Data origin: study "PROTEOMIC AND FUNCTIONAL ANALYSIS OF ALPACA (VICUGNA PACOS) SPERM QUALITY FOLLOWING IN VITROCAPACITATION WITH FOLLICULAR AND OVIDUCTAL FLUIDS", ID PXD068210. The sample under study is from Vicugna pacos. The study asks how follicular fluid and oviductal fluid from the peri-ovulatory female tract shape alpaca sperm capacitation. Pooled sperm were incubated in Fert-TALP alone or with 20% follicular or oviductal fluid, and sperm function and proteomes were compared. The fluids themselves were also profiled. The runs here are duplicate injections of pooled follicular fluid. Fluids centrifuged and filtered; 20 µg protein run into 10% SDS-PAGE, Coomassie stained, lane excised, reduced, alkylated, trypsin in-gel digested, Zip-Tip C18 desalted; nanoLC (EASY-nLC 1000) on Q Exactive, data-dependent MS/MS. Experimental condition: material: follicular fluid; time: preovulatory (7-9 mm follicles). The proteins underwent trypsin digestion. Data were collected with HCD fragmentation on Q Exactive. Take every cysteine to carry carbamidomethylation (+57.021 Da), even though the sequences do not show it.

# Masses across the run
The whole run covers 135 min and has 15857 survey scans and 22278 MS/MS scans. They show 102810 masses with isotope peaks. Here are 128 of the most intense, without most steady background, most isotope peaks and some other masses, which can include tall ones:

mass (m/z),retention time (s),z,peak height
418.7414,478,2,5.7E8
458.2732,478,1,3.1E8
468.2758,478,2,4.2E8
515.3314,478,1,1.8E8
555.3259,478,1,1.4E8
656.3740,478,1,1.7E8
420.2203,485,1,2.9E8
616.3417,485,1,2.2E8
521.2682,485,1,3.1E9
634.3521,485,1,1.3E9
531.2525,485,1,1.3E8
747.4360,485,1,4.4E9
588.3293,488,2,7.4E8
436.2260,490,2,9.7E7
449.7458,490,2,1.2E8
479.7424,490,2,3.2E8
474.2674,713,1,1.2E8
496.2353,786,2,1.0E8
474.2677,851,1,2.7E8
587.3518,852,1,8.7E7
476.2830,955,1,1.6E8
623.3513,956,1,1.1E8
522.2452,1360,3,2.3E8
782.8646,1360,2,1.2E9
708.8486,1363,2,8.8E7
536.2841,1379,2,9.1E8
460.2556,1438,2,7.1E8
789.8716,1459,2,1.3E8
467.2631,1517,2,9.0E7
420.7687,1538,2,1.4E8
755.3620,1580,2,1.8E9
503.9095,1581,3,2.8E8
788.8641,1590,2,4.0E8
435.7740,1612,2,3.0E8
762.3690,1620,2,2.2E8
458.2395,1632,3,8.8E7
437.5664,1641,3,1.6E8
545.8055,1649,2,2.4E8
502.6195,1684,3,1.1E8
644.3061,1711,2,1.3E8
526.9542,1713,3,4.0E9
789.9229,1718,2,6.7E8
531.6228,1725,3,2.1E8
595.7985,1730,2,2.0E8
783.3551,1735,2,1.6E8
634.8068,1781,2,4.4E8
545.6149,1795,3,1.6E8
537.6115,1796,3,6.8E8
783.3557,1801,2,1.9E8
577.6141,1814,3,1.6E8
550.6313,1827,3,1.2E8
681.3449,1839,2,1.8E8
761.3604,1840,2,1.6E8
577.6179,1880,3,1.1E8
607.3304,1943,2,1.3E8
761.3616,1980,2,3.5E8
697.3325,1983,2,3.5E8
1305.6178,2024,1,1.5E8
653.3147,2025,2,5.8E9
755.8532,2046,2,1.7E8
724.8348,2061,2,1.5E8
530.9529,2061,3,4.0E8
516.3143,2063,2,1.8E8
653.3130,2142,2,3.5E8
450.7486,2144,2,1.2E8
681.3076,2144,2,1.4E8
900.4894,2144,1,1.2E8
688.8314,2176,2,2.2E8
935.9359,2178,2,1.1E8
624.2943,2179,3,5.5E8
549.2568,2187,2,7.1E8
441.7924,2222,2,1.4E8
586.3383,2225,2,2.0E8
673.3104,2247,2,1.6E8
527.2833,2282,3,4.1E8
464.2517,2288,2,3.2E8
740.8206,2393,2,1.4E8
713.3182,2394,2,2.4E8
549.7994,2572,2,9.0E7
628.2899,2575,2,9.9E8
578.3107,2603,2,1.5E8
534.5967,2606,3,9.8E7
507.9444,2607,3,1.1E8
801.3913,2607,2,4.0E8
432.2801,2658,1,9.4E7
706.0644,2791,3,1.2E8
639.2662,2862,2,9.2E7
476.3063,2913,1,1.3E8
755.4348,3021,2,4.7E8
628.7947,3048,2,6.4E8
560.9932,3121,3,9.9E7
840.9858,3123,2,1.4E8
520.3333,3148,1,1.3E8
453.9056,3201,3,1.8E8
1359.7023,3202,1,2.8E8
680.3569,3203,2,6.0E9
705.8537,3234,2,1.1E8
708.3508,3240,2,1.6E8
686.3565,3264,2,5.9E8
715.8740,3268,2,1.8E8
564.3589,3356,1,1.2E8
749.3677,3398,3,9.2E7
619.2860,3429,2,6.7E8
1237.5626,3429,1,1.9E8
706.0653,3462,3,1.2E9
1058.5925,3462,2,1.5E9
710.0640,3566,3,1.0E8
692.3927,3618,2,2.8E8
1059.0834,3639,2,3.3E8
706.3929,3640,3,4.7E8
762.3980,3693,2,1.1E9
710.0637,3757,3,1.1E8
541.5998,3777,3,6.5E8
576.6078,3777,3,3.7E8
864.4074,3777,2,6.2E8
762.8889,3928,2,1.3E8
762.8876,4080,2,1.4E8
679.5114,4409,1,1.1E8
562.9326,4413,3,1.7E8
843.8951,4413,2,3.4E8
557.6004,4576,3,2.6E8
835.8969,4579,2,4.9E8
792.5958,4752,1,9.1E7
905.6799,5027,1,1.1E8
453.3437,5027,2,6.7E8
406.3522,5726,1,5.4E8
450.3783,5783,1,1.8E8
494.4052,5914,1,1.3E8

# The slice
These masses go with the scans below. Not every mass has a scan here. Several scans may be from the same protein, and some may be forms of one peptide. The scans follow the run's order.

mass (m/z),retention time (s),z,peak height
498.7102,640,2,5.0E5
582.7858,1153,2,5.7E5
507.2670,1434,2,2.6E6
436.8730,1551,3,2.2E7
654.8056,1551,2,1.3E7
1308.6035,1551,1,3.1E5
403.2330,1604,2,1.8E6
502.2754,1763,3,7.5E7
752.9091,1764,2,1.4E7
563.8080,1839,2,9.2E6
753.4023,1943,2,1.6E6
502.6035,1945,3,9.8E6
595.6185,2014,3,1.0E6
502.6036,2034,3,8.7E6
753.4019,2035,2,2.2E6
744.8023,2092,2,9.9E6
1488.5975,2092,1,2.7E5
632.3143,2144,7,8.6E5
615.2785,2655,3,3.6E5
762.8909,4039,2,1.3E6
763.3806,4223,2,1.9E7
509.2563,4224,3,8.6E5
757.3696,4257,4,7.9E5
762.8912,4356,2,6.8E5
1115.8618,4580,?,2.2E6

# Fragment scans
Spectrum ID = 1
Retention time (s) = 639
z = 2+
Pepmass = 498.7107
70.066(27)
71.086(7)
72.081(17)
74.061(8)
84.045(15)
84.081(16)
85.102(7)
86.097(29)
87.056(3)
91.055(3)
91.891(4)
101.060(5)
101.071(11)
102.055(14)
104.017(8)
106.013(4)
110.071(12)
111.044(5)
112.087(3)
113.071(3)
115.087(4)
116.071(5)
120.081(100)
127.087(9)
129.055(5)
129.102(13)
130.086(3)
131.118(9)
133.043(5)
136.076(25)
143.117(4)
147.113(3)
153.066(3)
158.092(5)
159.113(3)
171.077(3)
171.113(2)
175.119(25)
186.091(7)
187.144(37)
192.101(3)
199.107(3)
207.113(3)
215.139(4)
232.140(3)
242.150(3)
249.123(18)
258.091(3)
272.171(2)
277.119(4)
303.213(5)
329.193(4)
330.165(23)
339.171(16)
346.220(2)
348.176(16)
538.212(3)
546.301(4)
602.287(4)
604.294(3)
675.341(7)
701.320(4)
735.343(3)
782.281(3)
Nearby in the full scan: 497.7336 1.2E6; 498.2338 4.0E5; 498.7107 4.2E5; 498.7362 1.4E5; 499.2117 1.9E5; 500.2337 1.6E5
Peaks accounted for: y1 +K 147.11; y4 +CCA 538.21; y6 +ED 782.28; b2 +TL 215.14; y1-H2O 129.10; y1-NH3 130.09; a1 74.06; a2 187.14; imm. E-H2O 84.05; imm. K-NH3 84.08; imm. L/I 86.10; imm. E 102.06; imm. C(cam) 133.04
Peptide call: TLEDCCAK - doubtful, 30%
Source protein: Albumin (ALB, A0A6I9IHM8), if the peptide is right

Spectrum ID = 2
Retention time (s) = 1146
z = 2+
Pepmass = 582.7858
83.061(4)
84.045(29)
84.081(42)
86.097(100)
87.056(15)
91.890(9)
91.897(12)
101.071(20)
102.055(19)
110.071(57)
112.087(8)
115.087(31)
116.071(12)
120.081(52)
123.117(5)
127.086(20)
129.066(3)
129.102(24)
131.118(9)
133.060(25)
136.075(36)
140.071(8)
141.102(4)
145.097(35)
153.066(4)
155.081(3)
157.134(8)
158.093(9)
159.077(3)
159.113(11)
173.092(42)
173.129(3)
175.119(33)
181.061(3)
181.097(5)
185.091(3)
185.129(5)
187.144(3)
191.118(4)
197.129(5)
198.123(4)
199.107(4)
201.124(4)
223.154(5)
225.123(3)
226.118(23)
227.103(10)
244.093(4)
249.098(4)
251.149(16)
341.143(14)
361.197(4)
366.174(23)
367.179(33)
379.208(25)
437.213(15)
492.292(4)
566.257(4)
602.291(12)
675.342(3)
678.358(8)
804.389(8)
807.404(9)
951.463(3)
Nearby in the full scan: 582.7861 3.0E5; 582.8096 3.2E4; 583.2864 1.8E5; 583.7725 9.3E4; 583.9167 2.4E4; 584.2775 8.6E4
Peaks accounted for: y1 +N 133.06; b3 +LQH 379.21; b4 +L 492.29; b6 +AD 678.36; b7 +E 807.40; y2-NH3 244.09; y3-NH3 341.14; b2-NH3 225.12; b3-H2O 361.20; int HLAD 437.21; imm. E-H2O 84.05; imm. L/I 86.10; imm. N 87.06; imm. Q 101.07; imm. E 102.06; imm. H 110.07
Peptide call: LQHLADEPQN - leaning, 65%
Source protein: Albumin (ALB, A0A6I9IHM8), if the peptide is right

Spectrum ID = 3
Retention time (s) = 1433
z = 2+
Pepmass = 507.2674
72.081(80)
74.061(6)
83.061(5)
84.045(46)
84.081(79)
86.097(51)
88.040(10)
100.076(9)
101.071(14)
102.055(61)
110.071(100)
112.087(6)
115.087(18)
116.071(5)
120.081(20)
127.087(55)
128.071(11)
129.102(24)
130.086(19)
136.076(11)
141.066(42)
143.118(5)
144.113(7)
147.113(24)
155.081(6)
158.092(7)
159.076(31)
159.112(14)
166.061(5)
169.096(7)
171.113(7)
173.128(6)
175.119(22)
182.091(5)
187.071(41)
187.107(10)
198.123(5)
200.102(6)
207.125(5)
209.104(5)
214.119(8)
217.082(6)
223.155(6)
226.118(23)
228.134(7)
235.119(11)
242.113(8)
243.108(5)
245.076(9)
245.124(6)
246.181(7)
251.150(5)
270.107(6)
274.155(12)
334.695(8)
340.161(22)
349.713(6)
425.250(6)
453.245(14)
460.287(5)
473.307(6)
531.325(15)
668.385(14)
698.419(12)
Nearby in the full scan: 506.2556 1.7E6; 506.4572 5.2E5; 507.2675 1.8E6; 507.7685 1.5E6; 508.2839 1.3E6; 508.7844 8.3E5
Peaks accounted for: y1 +K 147.11; y2 +V 246.18; y4 +NL 473.31; y6 +PQ 698.42; y6^2 349.71; b2 +AD 187.07; y1-H2O 129.10; y1-NH3 130.09; a2 159.08; int PQN 340.16; int PQNL 453.25; imm. V 72.08; imm. E-H2O 84.05; imm. K-NH3 84.08; imm. L/I 86.10; imm. D 88.04; imm. Q 101.07; imm. E 102.06
Peptide call: ADEPQNLVK - leaning, 75%
Source protein: Albumin (ALB, A0A6I9IHM8), if the peptide is right

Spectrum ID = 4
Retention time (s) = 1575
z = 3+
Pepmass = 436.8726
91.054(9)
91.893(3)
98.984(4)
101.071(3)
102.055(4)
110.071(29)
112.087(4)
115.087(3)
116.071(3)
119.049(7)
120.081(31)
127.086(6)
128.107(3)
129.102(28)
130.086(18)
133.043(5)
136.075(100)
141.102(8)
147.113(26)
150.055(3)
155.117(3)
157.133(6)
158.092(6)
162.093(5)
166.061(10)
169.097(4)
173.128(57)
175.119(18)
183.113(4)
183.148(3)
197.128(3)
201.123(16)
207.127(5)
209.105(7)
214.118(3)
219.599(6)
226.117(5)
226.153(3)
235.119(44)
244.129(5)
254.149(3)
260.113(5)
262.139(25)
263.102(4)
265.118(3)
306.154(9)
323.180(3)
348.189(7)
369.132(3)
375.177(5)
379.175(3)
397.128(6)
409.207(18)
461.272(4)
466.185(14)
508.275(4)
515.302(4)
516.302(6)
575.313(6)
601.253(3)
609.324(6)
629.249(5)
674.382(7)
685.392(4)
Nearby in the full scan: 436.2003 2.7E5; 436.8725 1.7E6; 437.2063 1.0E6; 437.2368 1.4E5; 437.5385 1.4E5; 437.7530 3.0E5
Peaks accounted for: y1 +K 147.11; y2 +D 262.14; y3 +F 409.21; y4 +V 508.28; y5 +T 609.32; b2 +PH 235.12; b3 +A 306.15; b4 +C 466.19; b5 +Y 629.25; y1-H2O 129.10; y1-NH3 130.09; y2-H2O 244.13; a5 601.25; int TV-CO 173.13; int TV-H2O 183.11; int TV 201.12; int FD 263.10; int TVF 348.19; int HAC 369.13; imm. H 110.07; imm. F 120.08; imm. C(cam) 133.04; imm. Y 136.08
Peptide call: PHACYATVFDK - confident, 99%
Source protein: Albumin (ALB, A0A6I9IHM8)

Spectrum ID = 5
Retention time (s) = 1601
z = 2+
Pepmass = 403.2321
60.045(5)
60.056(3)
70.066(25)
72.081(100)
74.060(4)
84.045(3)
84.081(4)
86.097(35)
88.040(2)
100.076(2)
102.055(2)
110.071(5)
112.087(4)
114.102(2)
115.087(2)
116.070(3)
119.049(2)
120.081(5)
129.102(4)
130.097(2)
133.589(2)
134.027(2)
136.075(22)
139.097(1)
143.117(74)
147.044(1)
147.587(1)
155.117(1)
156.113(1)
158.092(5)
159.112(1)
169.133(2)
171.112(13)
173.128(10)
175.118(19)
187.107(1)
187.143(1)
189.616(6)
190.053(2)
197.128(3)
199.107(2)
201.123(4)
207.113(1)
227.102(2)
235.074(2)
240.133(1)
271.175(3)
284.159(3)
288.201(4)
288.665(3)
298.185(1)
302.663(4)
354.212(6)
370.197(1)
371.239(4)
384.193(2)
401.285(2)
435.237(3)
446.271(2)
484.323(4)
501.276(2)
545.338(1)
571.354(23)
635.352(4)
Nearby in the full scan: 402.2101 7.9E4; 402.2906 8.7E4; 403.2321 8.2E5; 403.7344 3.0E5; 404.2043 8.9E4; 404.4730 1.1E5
Peaks accounted for: y1 +R 175.12; y2 +L 288.20; y3 +M(ox) 435.24; y5 +SL 635.35; b2 +AV 171.11; y1-NH3 158.09; y2-NH3 271.18; y3-CH4SO 371.24; y4-CH4SO 484.32; y5-CH4SO 571.35; b3-H2O 240.13; a2 143.12; int VS-CO 159.11; int SL-CO 173.13; int VS 187.11; int SL 201.12; imm. S 60.05; imm. V 72.08; imm. L/I 86.10; imm. R-NH3 112.09
Peptide call: AVSLM(ox)LR - doubtful, 30%
Source protein: Albumin (ALB, A0A6I9IHM8), if the peptide is right

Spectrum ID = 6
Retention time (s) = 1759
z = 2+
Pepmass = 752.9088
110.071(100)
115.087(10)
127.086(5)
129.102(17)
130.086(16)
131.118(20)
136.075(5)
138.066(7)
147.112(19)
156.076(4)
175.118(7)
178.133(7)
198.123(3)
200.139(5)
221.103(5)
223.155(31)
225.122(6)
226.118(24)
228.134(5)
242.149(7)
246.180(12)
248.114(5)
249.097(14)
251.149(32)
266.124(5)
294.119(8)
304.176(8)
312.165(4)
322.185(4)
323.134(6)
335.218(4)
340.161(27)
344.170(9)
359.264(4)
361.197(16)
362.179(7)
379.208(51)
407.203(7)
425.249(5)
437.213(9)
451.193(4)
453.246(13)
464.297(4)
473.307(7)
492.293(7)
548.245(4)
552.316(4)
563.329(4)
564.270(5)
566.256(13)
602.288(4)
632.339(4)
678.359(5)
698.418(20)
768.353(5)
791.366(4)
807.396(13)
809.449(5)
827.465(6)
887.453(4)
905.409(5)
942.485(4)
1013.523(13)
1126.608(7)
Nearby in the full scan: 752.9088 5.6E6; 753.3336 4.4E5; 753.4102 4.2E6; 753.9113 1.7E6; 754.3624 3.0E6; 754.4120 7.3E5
Peaks accounted for: y1 +K 147.11; y2 +V 246.18; y3 +L 359.26; y4 +N 473.31; y6 +PQ 698.42; y7 +E 827.47; y8 +D 942.49; y9 +A 1013.52; y10 +L 1126.61; y11^2 +H 632.34; b2 +LQ 242.15; b3 +H 379.21; b4 +L 492.29; b5 +A 563.33; b6 +D 678.36; b7 +E 807.40; y1-H2O 129.10; y1-NH3 130.09; y7-H2O 809.45; b2-NH3 225.12; b3-H2O 361.20; b3-NH3 362.18; a4 464.30; int PQ-CO 198.12; int NL-CO 200.14; int HL-CO 223.16; int PQ 226.12; int NL 228.13; int HL 251.15; int QH 266.12; int HLA 322.19; int PQN 340.16; int HLAD 437.21; int PQNL 453.25; int PQNLV 552.32; imm. H 110.07
Peptide call: LQHLADEPQNLVK - confident, 99%
Source protein: Albumin (ALB, A0A6I9IHM8)

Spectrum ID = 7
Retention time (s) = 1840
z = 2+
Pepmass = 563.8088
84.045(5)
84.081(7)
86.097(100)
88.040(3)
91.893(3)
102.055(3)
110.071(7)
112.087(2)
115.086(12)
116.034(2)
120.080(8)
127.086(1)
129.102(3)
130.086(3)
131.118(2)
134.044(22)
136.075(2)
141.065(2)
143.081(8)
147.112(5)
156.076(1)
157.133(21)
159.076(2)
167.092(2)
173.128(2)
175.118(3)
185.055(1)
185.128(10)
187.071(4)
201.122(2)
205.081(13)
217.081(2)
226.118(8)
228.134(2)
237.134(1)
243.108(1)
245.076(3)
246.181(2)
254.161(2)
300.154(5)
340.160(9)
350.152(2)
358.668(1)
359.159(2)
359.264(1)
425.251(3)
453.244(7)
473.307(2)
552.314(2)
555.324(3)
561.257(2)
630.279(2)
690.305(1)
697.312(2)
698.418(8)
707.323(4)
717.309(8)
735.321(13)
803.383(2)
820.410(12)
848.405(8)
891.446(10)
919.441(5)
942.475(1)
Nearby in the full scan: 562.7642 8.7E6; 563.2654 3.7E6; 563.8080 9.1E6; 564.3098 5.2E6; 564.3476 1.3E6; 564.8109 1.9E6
Against scan 6, this peptide measures about 378.20 Da lighter. Recurring here: scan 6's y1, y2, y3, y4 and y6. Shifted by that mass: that scan's b5 to 185.13 (b2 here), b6 to 300.15 (b3 here).
Peaks accounted for: y1 +K 147.11; y2 +V 246.18; y3 +L 359.26; y4 +N 473.31; y6 +PQ 698.42; b2 +LA 185.13; b3 +D 300.15; y1-H2O 129.10; y1-NH3 130.09; a2 157.13; int PQN 340.16; int PQNL 453.24; int PQNLV 552.31; imm. E-H2O 84.05; imm. K-NH3 84.08; imm. L/I 86.10; imm. D 88.04; imm. E 102.06
Peptide call: LADEPQNLVK - fairly confident, 95%
Source protein: Albumin (ALB, A0A6I9IHM8)

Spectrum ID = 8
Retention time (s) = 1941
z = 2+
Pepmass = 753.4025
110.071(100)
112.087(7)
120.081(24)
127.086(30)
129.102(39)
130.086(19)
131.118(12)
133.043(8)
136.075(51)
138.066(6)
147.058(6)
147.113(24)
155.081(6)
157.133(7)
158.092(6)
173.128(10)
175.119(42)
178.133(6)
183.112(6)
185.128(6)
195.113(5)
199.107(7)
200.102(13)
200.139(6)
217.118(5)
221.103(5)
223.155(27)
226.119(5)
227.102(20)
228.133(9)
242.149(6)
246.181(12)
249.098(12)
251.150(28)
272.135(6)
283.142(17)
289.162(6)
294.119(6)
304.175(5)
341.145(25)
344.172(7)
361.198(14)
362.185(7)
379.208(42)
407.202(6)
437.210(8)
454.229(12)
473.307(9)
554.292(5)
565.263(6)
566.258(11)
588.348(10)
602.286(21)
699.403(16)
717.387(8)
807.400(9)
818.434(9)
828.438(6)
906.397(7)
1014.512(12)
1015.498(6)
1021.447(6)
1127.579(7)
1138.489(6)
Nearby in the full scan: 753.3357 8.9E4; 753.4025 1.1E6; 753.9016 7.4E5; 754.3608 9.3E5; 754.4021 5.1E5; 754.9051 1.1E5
Relative to scan 6, this peptide measures about 0.99 Da heavier. Recurring here: that scan's b2, b3, b7, y1, y2 and y4. Shifted by that mass: that scan's y6 to 699.40, y7 to 828.44, y9 to 1014.51.
Peaks accounted for: y1 +K 147.11; y2 +V 246.18; y4 +NL 473.31; y6 +PQ(deam) 699.40; y7 +E 828.44; y9 +AD 1014.51; b2 +LQ 242.15; b3 +H 379.21; b7 807.40; y1-H2O 129.10; y1-NH3 130.09; b3-H2O 361.20; b3-NH3 362.19; b10-H2O^2 565.26; int PQ(deam)N 341.15; int PQ(deam)NL 454.23; imm. H 110.07
Peptide call: LQHLADEPQ(deam)NLVK - fairly confident, 95%
Source protein: Albumin (ALB, A0A6I9IHM8)

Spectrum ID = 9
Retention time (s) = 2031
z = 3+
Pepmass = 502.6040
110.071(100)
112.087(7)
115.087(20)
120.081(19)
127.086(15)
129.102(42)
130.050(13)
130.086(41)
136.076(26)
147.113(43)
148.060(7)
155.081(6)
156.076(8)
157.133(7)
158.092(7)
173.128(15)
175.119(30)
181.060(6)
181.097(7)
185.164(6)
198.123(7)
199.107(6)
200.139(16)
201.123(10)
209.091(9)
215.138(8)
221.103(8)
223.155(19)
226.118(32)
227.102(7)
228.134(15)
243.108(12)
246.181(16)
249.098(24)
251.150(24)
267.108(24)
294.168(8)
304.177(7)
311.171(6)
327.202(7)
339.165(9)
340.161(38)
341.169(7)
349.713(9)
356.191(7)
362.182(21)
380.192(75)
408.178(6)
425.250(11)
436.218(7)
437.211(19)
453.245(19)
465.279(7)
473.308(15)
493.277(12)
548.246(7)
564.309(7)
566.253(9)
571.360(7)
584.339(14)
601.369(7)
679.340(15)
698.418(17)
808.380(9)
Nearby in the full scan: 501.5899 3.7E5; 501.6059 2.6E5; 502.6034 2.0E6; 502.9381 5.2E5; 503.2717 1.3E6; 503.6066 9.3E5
The same neutral mass as scan 8, in a different charge state. A modification may sit on another residue here, which would move the fragments between the two sites. Shared peaks include scan 8's y1, y2 and y4.
Peaks accounted for: y1 +K 147.11; y2 +V 246.18; y4 +NL 473.31; y5 +Q 601.37; y6 +P 698.42; y6^2 349.71; b3 +LQ(deam)H 380.19; b4 +L 493.28; b5 +A 564.31; b6 +D 679.34; b7 +E 808.38; y1-H2O 129.10; y1-NH3 130.09; y5-NH3 584.34; b3-H2O 362.18; a2 215.14; a4 465.28; int NLV 327.20; int PQN 340.16; int QNL 356.19; int HLAD 437.21; int PQNL 453.25; imm. H 110.07
Peptide call: LQ(deam)HLADEPQNLVK - confident, 98%
Source protein: Albumin (ALB, A0A6I9IHM8)

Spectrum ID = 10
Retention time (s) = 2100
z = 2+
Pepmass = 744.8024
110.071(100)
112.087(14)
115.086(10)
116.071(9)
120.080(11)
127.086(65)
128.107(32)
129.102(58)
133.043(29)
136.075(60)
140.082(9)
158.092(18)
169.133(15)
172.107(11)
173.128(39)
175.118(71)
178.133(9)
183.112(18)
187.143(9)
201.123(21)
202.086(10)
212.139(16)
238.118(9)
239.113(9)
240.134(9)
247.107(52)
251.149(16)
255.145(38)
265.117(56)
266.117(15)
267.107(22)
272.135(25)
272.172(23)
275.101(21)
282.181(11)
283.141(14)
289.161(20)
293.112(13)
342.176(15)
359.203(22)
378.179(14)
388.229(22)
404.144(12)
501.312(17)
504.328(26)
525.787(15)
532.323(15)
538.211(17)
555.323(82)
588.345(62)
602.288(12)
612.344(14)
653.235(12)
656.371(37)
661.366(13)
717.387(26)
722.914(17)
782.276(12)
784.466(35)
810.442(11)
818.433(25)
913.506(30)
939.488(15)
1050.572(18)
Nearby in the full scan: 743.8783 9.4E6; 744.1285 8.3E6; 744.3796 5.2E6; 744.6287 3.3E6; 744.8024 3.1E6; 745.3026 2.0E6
Peaks accounted for: y3 +CAK 378.18; y4 +C 538.21; y5 +D 653.24; y6 +E 782.28; b2 +EY 293.11; y1-H2O 129.10; y2-NH3 201.12; b2-H2O 275.10; b3-H2O 404.14; a2 265.12; imm. C(cam) 133.04; imm. Y 136.08
Peptide call: EYEATLEDCCAK - fairly confident, 90%
Source protein: Albumin (ALB, A0A6I9IHM8)

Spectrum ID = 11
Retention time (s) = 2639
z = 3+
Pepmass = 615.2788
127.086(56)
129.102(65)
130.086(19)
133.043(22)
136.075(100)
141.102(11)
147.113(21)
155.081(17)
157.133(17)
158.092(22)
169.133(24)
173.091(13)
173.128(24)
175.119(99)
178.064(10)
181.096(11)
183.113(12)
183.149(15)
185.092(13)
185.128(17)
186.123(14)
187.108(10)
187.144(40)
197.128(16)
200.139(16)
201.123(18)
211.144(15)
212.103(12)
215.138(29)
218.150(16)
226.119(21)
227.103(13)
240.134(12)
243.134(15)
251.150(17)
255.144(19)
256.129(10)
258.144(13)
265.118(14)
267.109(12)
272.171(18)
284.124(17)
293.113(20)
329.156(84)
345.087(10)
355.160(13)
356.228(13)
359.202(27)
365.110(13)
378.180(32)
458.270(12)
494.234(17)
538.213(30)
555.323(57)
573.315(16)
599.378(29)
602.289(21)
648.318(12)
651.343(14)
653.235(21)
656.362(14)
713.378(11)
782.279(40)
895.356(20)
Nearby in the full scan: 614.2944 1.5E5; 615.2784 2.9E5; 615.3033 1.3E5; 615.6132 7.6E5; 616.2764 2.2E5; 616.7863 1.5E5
Compared with scan 10, the neutral mass is about 355.22 Da heavier. Recurring here: scan 10's y3, y4, y5 and y6.
Peaks accounted for: y1 +K 147.11; y2 +A 218.15; y3 +C 378.18; y4 +C 538.21; y5 +D 653.24; y6 +E 782.28; y7 +L 895.36; b2 +IA 185.13; b3 +K(carb) 356.23; y1-H2O 129.10; y1-NH3 130.09; y2-H2O 200.14; y2-NH3 201.12; a2 157.13; imm. C(cam) 133.04; imm. Y 136.08
Peptide call: IAK(carb)EYEATLEDCCAK - fairly confident, 90%
Source protein: Albumin (ALB, A0A6I9IHM8)

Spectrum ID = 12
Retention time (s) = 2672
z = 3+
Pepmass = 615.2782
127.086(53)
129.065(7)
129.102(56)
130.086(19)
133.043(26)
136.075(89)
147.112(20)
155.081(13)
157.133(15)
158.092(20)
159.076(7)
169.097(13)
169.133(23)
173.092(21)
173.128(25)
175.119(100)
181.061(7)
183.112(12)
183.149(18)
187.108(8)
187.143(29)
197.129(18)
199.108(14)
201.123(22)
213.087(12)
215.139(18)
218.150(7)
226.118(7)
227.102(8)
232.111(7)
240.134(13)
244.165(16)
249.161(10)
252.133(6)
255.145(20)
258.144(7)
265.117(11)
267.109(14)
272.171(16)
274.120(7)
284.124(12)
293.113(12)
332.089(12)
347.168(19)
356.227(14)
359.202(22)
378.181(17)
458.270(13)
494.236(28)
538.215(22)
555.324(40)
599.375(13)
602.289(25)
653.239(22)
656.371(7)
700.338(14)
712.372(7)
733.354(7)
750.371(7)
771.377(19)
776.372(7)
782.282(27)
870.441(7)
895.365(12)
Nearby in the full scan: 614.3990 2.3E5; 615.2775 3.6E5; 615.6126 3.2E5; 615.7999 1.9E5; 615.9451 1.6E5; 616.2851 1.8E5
Same precursor as scan 11. Shared peaks include that scan's b3, y1, y2, y3, y4, y5, y6 and y7.
Peaks accounted for: y1 +K 147.11; y2 +A 218.15; y3 +C 378.18; y4 +C 538.22; y5 +D 653.24; y6 +E 782.28; y7 +L 895.37; b3 +IAK(carb) 356.23; y1-H2O 129.10; y1-NH3 130.09; y2-NH3 201.12; a2 157.13; imm. C(cam) 133.04; imm. Y 136.08
Peptide call: IAK(carb)EYEATLEDCCAK - leaning, 80%; else (carb)-IAKEYEATLEDCCAK - doubtful, 10%
The site of the modification is ambiguous.
Source protein: Albumin (ALB, A0A6I9IHM8)

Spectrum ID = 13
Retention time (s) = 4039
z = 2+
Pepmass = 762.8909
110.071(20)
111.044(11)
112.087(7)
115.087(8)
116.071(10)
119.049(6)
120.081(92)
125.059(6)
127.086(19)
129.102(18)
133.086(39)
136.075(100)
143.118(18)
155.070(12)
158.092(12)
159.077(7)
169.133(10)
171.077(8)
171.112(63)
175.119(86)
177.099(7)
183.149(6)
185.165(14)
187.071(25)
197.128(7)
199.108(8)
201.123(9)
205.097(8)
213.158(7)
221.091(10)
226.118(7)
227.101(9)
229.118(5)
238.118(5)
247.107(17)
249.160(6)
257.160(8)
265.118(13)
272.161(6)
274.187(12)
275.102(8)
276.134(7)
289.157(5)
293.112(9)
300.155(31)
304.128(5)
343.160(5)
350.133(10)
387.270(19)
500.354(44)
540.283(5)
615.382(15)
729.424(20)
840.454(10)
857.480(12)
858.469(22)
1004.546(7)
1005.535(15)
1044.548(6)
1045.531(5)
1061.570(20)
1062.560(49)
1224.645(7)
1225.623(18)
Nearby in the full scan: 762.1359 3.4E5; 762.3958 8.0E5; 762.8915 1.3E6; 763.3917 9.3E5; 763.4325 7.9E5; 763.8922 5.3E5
Peaks accounted for: y1 +R 175.12; y2 +V 274.19; y3 +L 387.27; y4 +I 500.35; y5 +D 615.38; y6 +N 729.42; y7 +Q(deam) 858.47; y8 +F 1005.54; y9 +G 1062.56; y10 +Y 1225.62; b2 +LG 171.11; b3 +E 300.16; y1-NH3 158.09; y2-NH3 257.16; y7-H2O 840.45; y9-H2O 1044.55; y9-NH3 1045.53; a2 143.12; a3 272.16; int GE-CO 159.08; int LV-CO 185.17; int GE 187.07; int DI-CO 201.12; int GF 205.10; int LV 213.16; int YG 221.09; int DI 229.12; int EY-CO 265.12; int EY-H2O 275.10; int EY 293.11; int NDI 343.16; int GEY 350.13; imm. R-NH3 112.09; imm. F 120.08; imm. Y 136.08
Peptide call: LGEYGFQ(deam)NDILVR - fairly confident, 95%
Source protein: Albumin (ALB, A0A6I9IHM8)

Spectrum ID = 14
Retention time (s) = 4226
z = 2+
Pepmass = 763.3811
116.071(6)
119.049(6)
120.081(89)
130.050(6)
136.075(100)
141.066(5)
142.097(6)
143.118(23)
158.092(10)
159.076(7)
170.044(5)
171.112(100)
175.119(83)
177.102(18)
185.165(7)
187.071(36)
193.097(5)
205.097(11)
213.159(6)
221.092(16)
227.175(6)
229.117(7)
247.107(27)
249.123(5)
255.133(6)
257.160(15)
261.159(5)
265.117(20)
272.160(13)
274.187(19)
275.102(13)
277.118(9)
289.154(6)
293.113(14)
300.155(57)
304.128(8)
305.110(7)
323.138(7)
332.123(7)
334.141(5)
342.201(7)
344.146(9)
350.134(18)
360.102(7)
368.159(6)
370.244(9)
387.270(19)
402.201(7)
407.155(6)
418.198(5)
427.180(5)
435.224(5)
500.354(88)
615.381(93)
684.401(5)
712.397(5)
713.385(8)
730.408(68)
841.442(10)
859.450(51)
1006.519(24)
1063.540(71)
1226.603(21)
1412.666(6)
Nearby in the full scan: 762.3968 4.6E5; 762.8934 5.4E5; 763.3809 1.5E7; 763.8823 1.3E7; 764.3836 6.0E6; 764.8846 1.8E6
Against scan 13, the neutral mass is about 0.98 Da heavier. The peaks in common include scan 13's b2, b3, y1, y2, y3, y4 and y5. Shifted by that mass: scan 13's y6 to 730.41, y7 to 859.45, y8 to 1006.52, y9 to 1063.54, y10 to 1226.60.
Peaks accounted for: y1 +R 175.12; y2 +V 274.19; y3 +L 387.27; y4 +I 500.35; y5 +D 615.38; y6 +N(deam) 730.41; y7 +Q(deam) 859.45; y8 +F 1006.52; y9 +G 1063.54; y10 +Y 1226.60; y12 +GE 1412.67; b2 +LG 171.11; b3 +E 300.16; y1-NH3 158.09; y2-NH3 257.16; y3-NH3 370.24; y6-H2O 712.40; y6-NH3 713.39; y7-H2O 841.44; a2 143.12; a3 272.16; int GE-CO 159.08; int GF-CO 177.10; int LV-CO 185.17; int GE 187.07; int YG-CO 193.10; int GF 205.10; int LV 213.16; int YG 221.09; int IL 227.18; int DI 229.12; int FQ(deam)-CO 249.12; int EY-CO 265.12; int EY-H2O 275.10; int FQ(deam) 277.12; int EY 293.11; int GEY-H2O 332.12; int GFQ(deam) 334.14; int DIL 342.20; int N(deam)DI 344.15; int GEY 350.13; int Q(deam)N(deam)D 360.10; int YGF 368.16; int GEYG 407.16; imm. F 120.08; imm. Y 136.08
Peptide call: LGEYGFQ(deam)N(deam)DILVR - confident, 99%
Source protein: Albumin (ALB, A0A6I9IHM8)

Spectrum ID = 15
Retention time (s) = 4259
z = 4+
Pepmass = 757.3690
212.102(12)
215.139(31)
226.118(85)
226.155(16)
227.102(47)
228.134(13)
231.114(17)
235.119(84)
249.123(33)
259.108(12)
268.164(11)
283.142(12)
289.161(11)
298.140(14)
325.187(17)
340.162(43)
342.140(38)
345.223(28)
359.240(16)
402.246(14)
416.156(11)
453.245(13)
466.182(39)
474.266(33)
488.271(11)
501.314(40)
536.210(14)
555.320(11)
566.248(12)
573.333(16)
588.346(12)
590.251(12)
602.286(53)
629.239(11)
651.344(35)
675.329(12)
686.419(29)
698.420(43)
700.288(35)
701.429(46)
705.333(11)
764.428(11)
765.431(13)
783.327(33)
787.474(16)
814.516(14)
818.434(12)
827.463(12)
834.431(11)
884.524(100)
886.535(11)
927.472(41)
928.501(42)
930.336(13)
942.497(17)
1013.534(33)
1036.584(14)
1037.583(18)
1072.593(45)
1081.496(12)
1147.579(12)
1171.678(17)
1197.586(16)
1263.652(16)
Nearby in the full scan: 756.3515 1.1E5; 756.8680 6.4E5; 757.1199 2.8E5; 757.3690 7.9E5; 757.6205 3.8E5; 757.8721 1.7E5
Peaks accounted for: y6 698.42; y7 +E 827.46; y8 +D 942.50; y9 +A 1013.53; y11 +HL 1263.65; b5 536.21; b8 +CYA 930.34
Peptide call: DDPHACYATVFDKLQHLADEPQNLVK as its M+2 isotope - fairly confident, 90%
Source protein: Albumin (ALB, A0A6I9IHM8)

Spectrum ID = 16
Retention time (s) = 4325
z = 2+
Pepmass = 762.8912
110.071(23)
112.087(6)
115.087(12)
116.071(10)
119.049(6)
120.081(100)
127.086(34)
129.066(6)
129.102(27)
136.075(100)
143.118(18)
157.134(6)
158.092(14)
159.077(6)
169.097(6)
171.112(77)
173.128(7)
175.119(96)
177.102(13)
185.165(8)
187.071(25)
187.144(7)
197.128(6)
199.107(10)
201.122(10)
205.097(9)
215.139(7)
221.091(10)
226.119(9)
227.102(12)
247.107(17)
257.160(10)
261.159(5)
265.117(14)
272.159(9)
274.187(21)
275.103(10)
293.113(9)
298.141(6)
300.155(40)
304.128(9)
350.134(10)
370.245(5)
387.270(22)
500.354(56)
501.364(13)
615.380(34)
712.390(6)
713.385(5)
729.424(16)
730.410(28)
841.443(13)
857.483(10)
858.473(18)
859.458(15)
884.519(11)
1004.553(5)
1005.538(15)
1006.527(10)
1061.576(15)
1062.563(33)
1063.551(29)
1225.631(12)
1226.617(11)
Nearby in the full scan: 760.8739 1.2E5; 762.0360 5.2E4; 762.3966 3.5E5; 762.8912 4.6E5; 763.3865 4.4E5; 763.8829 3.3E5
The same precursor as scan 13, but 5 min later. A modification may sit on another residue here, which would move the fragments between the two sites. Shared peaks include that scan's y1, y2, y3, y4, y5, y7, y8 and y9.
Peaks accounted for: y1 +R 175.12; y2 +V 274.19; y3 +L 387.27; y4 +I 500.35; y5 +D 615.38; y6 +N(deam) 730.41; y7 +Q 858.47; y8 +F 1005.54; y9 +G 1062.56; b2 +LG 171.11; b3 +E 300.16; y1-NH3 158.09; y2-NH3 257.16; y3-NH3 370.25; y6-H2O 712.39; y6-NH3 713.39; y7-NH3 841.44; a2 143.12; a3 272.16; int GE-CO 159.08; int GF-CO 177.10; int GE 187.07; int GF 205.10; int YG 221.09; int EY-CO 265.12; int EY-H2O 275.10; int EY 293.11; int GEY 350.13; imm. R-NH3 112.09; imm. F 120.08; imm. Y 136.08
Peptide call: LGEYGFQN(deam)DILVR - tentative, 60%; else LGEYGFQ(deam)NDILVR - tentative, 40%
The site of the modification is ambiguous.
Source protein: Albumin (ALB, A0A6I9IHM8)

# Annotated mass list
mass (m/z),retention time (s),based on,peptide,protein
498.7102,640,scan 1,TLEDCCAK (only a guess),"ALB, if the peptide is right"
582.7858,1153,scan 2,LQHLADEPQN (uncertain),"ALB, if the peptide is right"
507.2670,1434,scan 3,ADEPQNLVK (uncertain),"ALB, if the peptide is right"
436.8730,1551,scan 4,PHACYATVFDK,ALB
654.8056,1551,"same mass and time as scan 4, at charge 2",PHACYATVFDK,ALB
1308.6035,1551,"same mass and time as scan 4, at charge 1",PHACYATVFDK,ALB
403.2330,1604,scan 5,AVSLM(ox)LR (only a guess),"ALB, if the peptide is right"
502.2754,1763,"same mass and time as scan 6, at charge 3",LQHLADEPQNLVK,ALB
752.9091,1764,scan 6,LQHLADEPQNLVK,ALB
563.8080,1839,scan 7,LADEPQNLVK,ALB
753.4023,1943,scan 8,LQHLADEPQ(deam)NLVK,ALB
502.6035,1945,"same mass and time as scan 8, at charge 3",LQHLADEPQ(deam)NLVK,ALB
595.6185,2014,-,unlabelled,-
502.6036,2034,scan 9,LQ(deam)HLADEPQNLVK,ALB
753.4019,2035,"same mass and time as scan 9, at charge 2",LQ(deam)HLADEPQNLVK,ALB
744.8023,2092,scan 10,EYEATLEDCCAK,ALB
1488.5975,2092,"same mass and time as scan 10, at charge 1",EYEATLEDCCAK,ALB
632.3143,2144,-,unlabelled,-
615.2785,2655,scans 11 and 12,IAK(carb)EYEATLEDCCAK,ALB
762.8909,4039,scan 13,LGEYGFQ(deam)NDILVR,ALB
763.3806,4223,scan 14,LGEYGFQ(deam)N(deam)DILVR,ALB
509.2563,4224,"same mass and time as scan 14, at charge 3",LGEYGFQ(deam)N(deam)DILVR,ALB
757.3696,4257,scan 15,DDPHACYATVFDKLQHLADEPQNLVK as its M+2 isotope,ALB
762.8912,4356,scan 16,LGEYGFQN(deam)DILVR (site uncertain),ALB
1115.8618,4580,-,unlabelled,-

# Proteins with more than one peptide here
- Scans 4, 6, 7, 8, 9, 10, 11, 12, 13, 14, 15 and 16: 7 peptides of Albumin (ALB, A0A6I9IHM8). These scans cover residues 372-412 and 421-433 of its 607 residues. Scans 1, 2, 3 and 5 may belong here too.